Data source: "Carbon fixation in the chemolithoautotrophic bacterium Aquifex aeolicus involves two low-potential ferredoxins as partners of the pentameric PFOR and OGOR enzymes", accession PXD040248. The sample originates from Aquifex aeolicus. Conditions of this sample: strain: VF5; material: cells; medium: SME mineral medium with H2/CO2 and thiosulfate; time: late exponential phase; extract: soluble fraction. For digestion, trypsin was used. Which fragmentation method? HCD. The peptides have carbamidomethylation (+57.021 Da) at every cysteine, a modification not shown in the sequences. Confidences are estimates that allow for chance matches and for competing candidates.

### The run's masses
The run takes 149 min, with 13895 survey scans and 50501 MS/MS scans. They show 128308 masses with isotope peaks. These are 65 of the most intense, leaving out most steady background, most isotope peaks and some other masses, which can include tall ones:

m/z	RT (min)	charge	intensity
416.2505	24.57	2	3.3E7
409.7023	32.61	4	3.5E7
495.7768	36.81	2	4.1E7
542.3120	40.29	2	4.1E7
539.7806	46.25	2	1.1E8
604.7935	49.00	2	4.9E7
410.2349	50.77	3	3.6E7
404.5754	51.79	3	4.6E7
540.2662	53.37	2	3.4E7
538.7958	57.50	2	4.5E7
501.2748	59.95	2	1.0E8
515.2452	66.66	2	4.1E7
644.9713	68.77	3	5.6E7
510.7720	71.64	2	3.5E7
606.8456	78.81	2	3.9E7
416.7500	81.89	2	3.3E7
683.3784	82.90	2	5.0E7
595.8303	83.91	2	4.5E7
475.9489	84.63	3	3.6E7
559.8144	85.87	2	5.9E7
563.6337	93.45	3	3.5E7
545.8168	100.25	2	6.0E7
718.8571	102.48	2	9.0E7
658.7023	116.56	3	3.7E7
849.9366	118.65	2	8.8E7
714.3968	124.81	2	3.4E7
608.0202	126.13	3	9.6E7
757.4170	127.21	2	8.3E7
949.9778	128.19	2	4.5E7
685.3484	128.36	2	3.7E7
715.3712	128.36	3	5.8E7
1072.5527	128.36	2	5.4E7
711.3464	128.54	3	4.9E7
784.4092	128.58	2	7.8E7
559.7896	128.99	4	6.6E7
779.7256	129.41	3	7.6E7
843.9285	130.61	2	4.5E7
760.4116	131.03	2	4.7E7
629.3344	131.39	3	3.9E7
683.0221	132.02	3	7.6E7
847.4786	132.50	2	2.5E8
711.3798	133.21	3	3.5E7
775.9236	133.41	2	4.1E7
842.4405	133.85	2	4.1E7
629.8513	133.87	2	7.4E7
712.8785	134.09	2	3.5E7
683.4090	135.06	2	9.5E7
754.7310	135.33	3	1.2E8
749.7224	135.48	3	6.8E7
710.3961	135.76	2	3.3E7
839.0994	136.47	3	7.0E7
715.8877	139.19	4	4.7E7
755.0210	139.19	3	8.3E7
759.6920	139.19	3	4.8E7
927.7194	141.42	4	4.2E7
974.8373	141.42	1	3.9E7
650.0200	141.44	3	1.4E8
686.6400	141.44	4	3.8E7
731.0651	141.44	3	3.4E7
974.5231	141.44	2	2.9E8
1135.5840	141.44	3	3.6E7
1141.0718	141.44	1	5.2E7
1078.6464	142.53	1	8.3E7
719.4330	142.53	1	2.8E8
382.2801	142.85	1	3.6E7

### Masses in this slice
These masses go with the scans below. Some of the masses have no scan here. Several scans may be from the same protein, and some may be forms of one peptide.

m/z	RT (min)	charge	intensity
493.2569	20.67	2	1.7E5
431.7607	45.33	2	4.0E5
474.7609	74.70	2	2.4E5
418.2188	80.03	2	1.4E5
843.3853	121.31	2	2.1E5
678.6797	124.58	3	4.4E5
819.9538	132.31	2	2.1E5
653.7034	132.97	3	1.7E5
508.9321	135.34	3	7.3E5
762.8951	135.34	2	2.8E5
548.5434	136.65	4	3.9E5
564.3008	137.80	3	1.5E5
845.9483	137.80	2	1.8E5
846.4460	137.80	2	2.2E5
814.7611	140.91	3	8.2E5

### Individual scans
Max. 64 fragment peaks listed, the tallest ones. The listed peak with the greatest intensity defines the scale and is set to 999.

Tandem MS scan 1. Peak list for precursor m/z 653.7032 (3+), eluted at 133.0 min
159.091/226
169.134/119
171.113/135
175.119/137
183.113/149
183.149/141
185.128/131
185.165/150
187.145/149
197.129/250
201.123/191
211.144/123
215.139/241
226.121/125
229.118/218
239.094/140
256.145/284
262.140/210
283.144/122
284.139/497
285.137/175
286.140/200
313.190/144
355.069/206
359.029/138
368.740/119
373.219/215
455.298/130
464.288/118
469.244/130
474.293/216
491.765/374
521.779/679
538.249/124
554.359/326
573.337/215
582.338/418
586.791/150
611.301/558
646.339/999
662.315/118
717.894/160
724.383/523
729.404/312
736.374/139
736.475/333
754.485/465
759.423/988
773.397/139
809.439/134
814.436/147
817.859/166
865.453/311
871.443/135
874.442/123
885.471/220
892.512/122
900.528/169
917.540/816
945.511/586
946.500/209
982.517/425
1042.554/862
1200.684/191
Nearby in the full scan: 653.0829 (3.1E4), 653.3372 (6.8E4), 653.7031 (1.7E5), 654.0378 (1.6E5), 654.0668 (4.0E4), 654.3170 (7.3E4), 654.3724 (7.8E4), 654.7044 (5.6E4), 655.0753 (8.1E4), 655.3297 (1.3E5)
Peptide call: KLNVVVTYPWIGDLVDK
Chance of being right: 99%
From: Adhesion protein (scbA, O67917)
Fragment ions: 159.09 W immonium, 171.11 IG internal, 183.11 VT-H2O internal, 201.12 VT internal, 229.12 DL internal, 256.15 PW-CO internal, 262.14 y2, 284.14 PW internal, 286.14 IGD internal, 368.74 b7-H2O++, 455.30 b4, 474.29 y4, 521.78 y9++, 554.36 b5, 646.34 y6, 736.48 b7-H2O, 754.49 b7, 759.42 y7, 900.53 b8-NH3, 917.54 b8, 945.51 y8, 1042.55 y9, 1200.68 b10

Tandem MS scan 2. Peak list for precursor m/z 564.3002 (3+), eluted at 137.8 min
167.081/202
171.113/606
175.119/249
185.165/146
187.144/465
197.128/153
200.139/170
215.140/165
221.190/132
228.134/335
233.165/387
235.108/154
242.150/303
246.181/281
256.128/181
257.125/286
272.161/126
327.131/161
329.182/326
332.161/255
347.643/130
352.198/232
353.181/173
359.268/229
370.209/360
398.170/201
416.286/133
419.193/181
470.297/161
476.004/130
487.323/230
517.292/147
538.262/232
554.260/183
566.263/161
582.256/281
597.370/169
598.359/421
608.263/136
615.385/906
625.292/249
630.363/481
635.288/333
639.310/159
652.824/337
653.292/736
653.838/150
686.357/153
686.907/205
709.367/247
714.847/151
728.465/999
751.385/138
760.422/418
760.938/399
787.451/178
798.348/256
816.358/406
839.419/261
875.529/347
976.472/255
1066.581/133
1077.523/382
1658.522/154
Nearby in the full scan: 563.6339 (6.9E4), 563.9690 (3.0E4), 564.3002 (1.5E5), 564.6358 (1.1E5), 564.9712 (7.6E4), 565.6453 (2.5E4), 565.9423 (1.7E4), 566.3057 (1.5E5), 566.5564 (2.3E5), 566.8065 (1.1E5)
Peptide call: SPAYYAYFIQQIVK
Chance of being right: 99%
From: Damage-control phosphatase ARMT1-like metal-binding domain-containing protein (aq_893, O67042)
Fragment ions: 167.08 b2-H2O, 228.13 a3, 246.18 y2, 256.13 b3, 332.16 PAY internal, 359.27 y3, 370.21 IQQ internal, 398.17 AYY internal, 419.19 b4, 470.30 y4-NH3, 487.32 y4, 554.26 a5, 566.26 PAYYA internal, 582.26 b5, 598.36 y5-NH3, 615.39 y5, 635.29 b6-H2O, 653.29 b6, 728.47 y6, 798.35 b7-H2O, 816.36 b7, 875.53 y7

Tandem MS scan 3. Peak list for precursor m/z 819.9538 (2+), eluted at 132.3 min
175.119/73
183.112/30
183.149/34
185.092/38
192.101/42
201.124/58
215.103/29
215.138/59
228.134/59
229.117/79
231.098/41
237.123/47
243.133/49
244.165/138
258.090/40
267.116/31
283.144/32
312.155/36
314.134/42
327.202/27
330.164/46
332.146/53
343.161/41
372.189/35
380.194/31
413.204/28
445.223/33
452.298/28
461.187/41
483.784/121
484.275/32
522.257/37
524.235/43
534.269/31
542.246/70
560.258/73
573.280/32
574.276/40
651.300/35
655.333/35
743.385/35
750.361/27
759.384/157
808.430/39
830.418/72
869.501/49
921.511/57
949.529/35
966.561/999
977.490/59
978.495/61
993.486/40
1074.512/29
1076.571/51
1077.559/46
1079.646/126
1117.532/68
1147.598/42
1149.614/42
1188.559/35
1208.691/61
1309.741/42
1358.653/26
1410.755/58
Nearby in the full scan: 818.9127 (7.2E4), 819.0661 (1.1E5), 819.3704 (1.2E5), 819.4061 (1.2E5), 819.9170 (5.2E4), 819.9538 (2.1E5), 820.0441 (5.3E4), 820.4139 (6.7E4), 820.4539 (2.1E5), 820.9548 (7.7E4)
Peptide call: VETTEIPPIEEILR
Chance of being right: 99%
From: Chaperone protein DnaJ 2 (dnaJ2, O66921)
Fragment ions: 175.12 y1, 201.12 a2, 215.14 EI-CO internal, 229.12 b2, 231.10 ET internal, 243.13 EI internal, 312.16 b3-H2O, 314.13 ETT-H2O internal, 330.16 b3, 332.15 ETT internal, 413.20 b4-H2O, 461.19 ETTE internal, 483.78 y8++, 542.25 b5-H2O, 560.26 b5, 655.33 b6-H2O, 869.50 y7, 949.53 y8-NH3, 966.56 y8, 1079.65 y9, 1208.69 y10, 1309.74 y11

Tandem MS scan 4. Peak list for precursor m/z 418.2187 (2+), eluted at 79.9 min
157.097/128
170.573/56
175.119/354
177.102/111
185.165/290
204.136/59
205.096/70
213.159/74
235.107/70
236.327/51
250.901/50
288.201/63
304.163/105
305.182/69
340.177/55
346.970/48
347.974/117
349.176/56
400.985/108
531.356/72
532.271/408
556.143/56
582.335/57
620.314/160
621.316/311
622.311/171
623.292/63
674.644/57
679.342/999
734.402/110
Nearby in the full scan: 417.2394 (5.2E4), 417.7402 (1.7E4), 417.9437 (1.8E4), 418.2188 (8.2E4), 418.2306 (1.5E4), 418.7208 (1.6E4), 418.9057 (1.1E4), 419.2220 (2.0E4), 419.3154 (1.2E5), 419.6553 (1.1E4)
Peptide call: GVFDLER
Chance of being right: 95%
From: Damage-control phosphatase ARMT1-like metal-binding domain-containing protein (aq_893, O67042)
Fragment ions: 157.10 b2, 175.12 y1, 304.16 b3, 340.18 y5++, 532.27 b5, 679.34 y5

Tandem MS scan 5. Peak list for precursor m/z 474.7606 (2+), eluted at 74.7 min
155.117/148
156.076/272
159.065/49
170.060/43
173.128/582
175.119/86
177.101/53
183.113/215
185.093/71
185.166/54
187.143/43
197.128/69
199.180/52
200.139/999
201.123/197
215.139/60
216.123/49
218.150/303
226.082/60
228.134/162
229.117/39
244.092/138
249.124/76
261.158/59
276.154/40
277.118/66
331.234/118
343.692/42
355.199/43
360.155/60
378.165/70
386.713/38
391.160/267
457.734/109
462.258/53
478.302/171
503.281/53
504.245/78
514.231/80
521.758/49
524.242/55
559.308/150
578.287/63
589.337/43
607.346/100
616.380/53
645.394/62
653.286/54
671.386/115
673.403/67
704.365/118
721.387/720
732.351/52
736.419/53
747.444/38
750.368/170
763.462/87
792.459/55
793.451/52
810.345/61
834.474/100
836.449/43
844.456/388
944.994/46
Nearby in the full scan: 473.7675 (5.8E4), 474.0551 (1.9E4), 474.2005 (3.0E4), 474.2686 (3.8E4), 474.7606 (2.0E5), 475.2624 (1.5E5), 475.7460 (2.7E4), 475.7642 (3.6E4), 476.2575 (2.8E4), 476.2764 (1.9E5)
Peptide call: NLNEFLAK
Chance of being right: 99%
From: Adhesion protein (scbA, O67917)
Fragment ions: 200.14 a2, 201.12 y2-NH3, 218.15 y2, 228.13 b2, 331.23 y3, 391.16 NEF internal, 478.30 y4, 504.25 LNEF internal, 589.34 y5-H2O, 607.35 y5, 704.37 y6-NH3, 721.39 y6, 834.47 y7

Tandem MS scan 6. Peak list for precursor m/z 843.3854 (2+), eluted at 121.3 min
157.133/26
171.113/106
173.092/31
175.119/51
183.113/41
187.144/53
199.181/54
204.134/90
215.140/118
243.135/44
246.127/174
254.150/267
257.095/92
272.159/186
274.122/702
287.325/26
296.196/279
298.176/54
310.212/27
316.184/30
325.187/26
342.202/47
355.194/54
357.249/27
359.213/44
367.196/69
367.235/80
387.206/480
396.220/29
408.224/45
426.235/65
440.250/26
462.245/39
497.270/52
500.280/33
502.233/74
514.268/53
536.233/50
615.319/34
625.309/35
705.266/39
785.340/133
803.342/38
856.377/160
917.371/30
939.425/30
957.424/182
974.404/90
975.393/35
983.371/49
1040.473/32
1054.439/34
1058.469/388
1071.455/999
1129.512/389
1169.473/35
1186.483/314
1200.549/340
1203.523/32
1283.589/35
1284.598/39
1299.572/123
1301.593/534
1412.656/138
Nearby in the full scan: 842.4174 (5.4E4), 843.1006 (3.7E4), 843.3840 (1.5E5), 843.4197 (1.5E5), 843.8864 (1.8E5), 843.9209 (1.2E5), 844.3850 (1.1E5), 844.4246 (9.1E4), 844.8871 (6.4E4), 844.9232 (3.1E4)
Peptide call: LCLIDPGNCEFYGK
Chance of being right: 99%
From: Adhesion protein (scbA, O67917)
Fragment ions: 204.13 y2, 246.13 a2, 274.12 b2, 342.20 LID internal, 359.21 a3, 367.20 y3, 387.21 b3, 502.23 CLID internal, 514.27 y4, 536.23 y9++, 615.32 b5, 705.27 PGNCEF internal, 803.34 y6, 917.37 y7, 974.40 y8, 1054.44 y9-NH3, 1071.46 y9, 1186.48 y10, 1299.57 y11, 1412.66 y12

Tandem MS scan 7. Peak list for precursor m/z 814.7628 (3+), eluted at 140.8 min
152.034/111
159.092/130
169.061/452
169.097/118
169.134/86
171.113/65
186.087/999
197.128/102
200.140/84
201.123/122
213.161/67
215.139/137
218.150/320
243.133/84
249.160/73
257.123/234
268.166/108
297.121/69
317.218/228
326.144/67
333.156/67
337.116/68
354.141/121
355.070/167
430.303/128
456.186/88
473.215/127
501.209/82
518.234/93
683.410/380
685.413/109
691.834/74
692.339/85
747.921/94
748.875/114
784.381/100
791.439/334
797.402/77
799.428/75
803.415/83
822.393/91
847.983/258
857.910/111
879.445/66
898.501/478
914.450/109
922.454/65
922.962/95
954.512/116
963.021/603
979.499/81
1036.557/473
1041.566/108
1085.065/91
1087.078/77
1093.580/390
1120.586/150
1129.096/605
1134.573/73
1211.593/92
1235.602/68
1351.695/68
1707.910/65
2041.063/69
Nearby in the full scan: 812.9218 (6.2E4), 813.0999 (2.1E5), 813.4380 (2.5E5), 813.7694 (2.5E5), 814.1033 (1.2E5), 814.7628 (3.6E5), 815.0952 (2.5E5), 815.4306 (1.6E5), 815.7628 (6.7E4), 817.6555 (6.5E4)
Peptide call: GQANFETLSSADRDLFFLLVAK
Chance of being right: 99%
From: Damage-control phosphatase ARMT1-like metal-binding domain-containing protein (aq_893, O67042)
Fragment ions: 169.06 b2-NH3, 171.11 VA internal, 186.09 b2, 197.13 TL-H2O internal, 200.14 y2-H2O, 201.12 y2-NH3, 213.16 LV internal, 215.14 TL internal, 218.15 y2, 257.12 b3, 317.22 y3, 333.16 ANF internal, 354.14 b4-NH3, 430.30 y4, 501.21 b5-NH3, 518.23 b5, 747.92 y13++, 791.44 y14++, 847.98 y15++, 898.50 y16++, 954.51 y17-NH3++, 963.02 y17++, 1036.56 y18++, 1085.07 y19-NH3++, 1093.58 y19++, 1120.59 y20-NH3++, 1129.10 y20++

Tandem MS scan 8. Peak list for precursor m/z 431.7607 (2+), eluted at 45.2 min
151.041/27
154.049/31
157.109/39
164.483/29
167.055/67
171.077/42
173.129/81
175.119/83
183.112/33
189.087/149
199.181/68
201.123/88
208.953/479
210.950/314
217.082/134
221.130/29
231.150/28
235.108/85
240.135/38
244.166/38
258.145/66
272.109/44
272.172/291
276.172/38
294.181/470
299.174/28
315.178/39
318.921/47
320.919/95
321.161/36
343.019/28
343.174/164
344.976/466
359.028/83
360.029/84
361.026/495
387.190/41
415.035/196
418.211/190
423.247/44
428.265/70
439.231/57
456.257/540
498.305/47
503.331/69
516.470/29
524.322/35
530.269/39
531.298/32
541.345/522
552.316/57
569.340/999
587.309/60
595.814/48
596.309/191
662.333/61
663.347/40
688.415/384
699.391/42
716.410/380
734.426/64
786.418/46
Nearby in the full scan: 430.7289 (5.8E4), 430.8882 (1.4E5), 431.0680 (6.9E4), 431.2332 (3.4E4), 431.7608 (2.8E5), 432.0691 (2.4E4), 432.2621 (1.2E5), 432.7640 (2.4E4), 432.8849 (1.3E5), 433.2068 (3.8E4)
Peptide call: RGELIFK
Chance of being right: 40%
Competing matches: something else (60%)
From: Damage-control phosphatase ARMT1-like metal-binding domain-containing protein (aq_893, O67042), if the peptide is right
Fragment ions: 276.17 b5-H2O++, 294.18 y2, 315.18 a3, 343.17 b3, 423.25 precursor-NH3++, 428.27 a4, 439.23 b4-NH3, 456.26 b4, 541.35 a5, 552.32 b5-NH3, 569.34 b5, 688.42 a6, 716.41 b6

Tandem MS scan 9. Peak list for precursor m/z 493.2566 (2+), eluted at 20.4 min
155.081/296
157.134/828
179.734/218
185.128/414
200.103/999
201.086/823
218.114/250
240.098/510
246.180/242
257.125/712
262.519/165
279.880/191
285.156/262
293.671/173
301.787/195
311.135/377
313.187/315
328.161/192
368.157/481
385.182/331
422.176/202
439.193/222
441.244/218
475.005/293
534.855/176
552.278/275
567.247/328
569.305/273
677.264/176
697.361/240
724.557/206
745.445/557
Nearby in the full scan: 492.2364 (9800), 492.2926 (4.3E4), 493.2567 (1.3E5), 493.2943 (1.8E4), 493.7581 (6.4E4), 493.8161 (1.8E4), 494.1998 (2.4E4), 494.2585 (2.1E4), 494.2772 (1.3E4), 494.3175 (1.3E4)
Peptide call: ALQQQQAQA
Chance of being right: 99%
From: Small ribosomal subunit protein bS20 (rpsT, O67643)
Fragment ions: 157.13 a2, 185.13 b2, 200.10 y2-H2O, 201.09 y2-NH3, 218.11 y2, 313.19 b3, 328.16 QQA internal, 385.18 QQQ internal, 441.24 b4, 552.28 b5-NH3, 569.31 b5, 697.36 b6

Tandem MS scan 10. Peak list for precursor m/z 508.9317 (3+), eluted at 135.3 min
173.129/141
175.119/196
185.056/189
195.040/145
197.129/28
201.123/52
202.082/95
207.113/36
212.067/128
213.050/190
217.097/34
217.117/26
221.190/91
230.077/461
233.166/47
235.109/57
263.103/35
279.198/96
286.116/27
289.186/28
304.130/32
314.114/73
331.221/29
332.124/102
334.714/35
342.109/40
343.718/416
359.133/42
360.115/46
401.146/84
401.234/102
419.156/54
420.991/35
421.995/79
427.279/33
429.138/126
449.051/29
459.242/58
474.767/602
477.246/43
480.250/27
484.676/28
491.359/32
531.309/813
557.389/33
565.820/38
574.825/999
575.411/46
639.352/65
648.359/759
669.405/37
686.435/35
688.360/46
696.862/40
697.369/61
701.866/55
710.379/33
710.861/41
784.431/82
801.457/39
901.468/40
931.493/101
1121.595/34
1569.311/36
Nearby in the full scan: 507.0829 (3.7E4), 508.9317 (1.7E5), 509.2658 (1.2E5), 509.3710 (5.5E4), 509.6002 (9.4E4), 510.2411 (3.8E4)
Peptide call: DNFSLFDEILRR
Chance of being right: 99%
From: Adhesion protein (scbA, O67917)
Fragment ions: 173.13 SL-CO internal, 175.12 y1, 201.12 SL internal, 202.08 a2, 207.11 FS-CO internal, 212.07 b2-H2O, 213.05 b2-NH3, 217.10 FS-H2O internal, 230.08 b2, 235.11 FS internal, 263.10 FD internal, 279.20 y4++, 331.22 y2, 334.71 y5-H2O++, 343.72 y5++, 359.13 b3-H2O, 360.12 b3-NH3, 401.23 y6++, 427.28 y3-NH3, 474.77 y7++, 531.31 y8++, 557.39 y4, 565.82 y9-H2O++, 574.83 y9++, 639.35 y10-H2O++, 648.36 y10++, 669.41 y5-NH3, 686.44 y5, 696.86 y11-NH3++, 697.37 y11-NH3++ M+1, 784.43 y6-NH3, 801.46 y6, 931.49 y7-NH3

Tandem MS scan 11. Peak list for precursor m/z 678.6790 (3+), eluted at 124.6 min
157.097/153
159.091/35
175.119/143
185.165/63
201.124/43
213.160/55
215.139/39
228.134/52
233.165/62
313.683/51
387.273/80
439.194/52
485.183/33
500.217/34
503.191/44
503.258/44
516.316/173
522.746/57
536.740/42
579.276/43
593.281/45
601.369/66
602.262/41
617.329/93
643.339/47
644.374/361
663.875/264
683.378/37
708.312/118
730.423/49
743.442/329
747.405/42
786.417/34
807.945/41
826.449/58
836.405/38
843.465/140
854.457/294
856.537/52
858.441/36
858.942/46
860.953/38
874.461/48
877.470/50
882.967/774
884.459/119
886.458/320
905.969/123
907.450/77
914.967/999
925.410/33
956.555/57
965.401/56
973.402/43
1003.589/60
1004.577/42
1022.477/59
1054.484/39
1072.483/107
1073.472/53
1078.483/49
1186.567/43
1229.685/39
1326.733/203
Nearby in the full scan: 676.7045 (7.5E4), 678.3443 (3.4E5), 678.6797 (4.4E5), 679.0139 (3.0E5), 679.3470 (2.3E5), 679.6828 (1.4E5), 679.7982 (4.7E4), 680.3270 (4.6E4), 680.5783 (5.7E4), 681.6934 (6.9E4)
Peptide call: AHPECIPCLINQGLNAVK
Chance of being right: 90%
From: Damage-control phosphatase ARMT1-like metal-binding domain-containing protein (aq_893, O67042)
Fragment ions: 601.37 y6, 663.88 y12++, 708.31 b6, 826.45 y8-NH3, 843.47 y8, 956.56 y9, 965.40 b8, 1078.48 b9, 1229.69 y11, 1326.73 y12

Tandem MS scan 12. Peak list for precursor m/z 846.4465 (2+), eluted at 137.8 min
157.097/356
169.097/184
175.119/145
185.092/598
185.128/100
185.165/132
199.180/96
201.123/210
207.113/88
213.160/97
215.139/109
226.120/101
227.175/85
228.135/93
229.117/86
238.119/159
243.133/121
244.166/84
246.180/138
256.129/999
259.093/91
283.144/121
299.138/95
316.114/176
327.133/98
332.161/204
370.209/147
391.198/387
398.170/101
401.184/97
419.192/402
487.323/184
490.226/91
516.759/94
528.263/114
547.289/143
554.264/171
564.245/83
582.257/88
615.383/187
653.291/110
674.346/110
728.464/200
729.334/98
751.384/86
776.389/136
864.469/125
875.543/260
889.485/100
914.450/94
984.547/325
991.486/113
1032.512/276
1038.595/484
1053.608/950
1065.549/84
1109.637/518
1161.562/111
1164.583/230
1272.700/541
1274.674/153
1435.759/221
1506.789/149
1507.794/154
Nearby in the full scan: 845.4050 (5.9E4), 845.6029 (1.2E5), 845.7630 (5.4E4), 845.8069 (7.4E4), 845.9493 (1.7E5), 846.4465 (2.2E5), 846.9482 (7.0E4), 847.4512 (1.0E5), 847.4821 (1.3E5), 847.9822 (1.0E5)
Peptide call: SPAYYAYFIQQIVK as its M+1 isotope
Chance of being right: 99%
From: Damage-control phosphatase ARMT1-like metal-binding domain-containing protein (aq_893, O67042)
Fragment ions: 157.10 a2, 169.10 PA internal, 185.09 b2, 185.17 IV-CO internal, 213.16 IV internal, 228.14 a3, 238.12 b3-H2O, 246.18 y2, 256.13 b3, 299.14 YY-CO internal, 327.13 YY internal, 332.16 PAY internal, 370.21 IQQ internal, 391.20 a4, 398.17 AYY internal, 401.18 b4-H2O, 419.19 b4, 487.32 y4, 554.26 a5, 564.25 b5-H2O, 582.26 b5, 615.38 y5, 653.29 b6, 728.46 y6, 875.54 y7, 1038.60 y8, 1109.64 y9, 1272.70 y10, 1435.76 y11, 1506.79 y12, 1507.79 y12 M+1

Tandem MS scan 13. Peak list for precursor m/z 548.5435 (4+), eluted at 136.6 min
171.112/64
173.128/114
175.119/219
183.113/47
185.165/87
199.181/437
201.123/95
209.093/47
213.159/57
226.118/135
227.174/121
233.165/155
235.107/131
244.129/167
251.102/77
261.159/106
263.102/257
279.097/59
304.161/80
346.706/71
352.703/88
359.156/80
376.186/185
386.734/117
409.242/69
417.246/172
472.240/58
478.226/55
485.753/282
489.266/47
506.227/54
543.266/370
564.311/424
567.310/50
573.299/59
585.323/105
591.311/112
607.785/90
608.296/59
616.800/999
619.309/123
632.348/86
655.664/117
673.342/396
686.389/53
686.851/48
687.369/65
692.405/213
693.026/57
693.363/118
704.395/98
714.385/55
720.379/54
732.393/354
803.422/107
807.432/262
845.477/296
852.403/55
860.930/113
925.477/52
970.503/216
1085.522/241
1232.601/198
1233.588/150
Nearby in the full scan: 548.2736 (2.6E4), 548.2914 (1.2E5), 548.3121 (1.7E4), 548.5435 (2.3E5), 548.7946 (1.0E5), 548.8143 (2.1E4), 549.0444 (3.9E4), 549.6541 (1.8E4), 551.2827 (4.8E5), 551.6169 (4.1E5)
Peptide call: LLDKDFLIFDYDKFLER as its M+1 isotope
Chance of being right: 99%
From: Damage-control phosphatase ARMT1-like metal-binding domain-containing protein (aq_893, O67042)
Fragment ions: 175.12 y1, 199.18 a2, 227.17 b2, 233.17 FL-CO internal, 235.11 DF-CO internal, 244.13 DK internal, 251.10 DY-CO internal, 261.16 FL internal, 263.10 DF internal, 279.10 DY internal, 304.16 y2, 346.71 y5++, 359.16 DKD internal, 376.19 DFL internal, 417.25 y3, 472.24 LDKD internal, 485.75 y7++, 489.27 DFLI internal, 506.23 DKDF internal, 543.27 y8++, 564.31 y4, 567.31 b5-H2O, 585.32 b5, 607.79 y9-H2O++, 608.30 y9-NH3++, 616.80 y9++, 673.34 y10++, 692.41 y5, 693.03 y16+++, 693.36 y16+++ M+1, 704.40 a6, 714.39 b6-H2O, 732.39 b6, 803.42 y12++, 807.43 y6, 845.48 b7, 860.93 y13++, 970.50 y7, 1085.52 y8, 1232.60 y9

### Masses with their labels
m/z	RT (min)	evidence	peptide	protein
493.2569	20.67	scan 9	ALQQQQAQA	rpsT
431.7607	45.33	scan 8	RGELIFK (only a guess)	Damage-control phosphatase ARMT1-like metal-binding domain-containing protein (O67042), if the peptide is right
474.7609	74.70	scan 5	NLNEFLAK	scbA
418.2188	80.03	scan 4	GVFDLER	Damage-control phosphatase ARMT1-like metal-binding domain-containing protein (O67042)
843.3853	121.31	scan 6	LCLIDPGNCEFYGK	scbA
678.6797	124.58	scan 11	AHPECIPCLINQGLNAVK	Damage-control phosphatase ARMT1-like metal-binding domain-containing protein (O67042)
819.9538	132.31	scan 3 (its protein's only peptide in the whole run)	VETTEIPPIEEILR	dnaJ2 (rests on one peptide)
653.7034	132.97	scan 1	KLNVVVTYPWIGDLVDK	scbA
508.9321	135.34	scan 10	DNFSLFDEILRR	scbA
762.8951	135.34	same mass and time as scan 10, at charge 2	DNFSLFDEILRR	scbA
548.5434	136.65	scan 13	LLDKDFLIFDYDKFLER as its M+1 isotope	Damage-control phosphatase ARMT1-like metal-binding domain-containing protein (O67042)
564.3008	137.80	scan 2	SPAYYAYFIQQIVK	Damage-control phosphatase ARMT1-like metal-binding domain-containing protein (O67042)
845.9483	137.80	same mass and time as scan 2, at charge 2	SPAYYAYFIQQIVK	Damage-control phosphatase ARMT1-like metal-binding domain-containing protein (O67042)
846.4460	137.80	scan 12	SPAYYAYFIQQIVK as its M+1 isotope	Damage-control phosphatase ARMT1-like metal-binding domain-containing protein (O67042)
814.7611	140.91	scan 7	GQANFETLSSADRDLFFLLVAK	Damage-control phosphatase ARMT1-like metal-binding domain-containing protein (O67042)

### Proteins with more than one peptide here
- Scans 1, 5, 6 and 10: 4 peptides of Adhesion protein (scbA, O67917). These scans cover residues 17-33, 150-171 and 275-286 of its 290 residues.
- Scans 2, 4, 7, 11, 12 and 13: 5 peptides of Damage-control phosphatase ARMT1-like metal-binding domain-containing protein (aq_893, O67042). These scans cover residues 3-20, 49-62, 115-121, 126-142 and 238-259 of its 283 residues. Scan 8 may belong here too.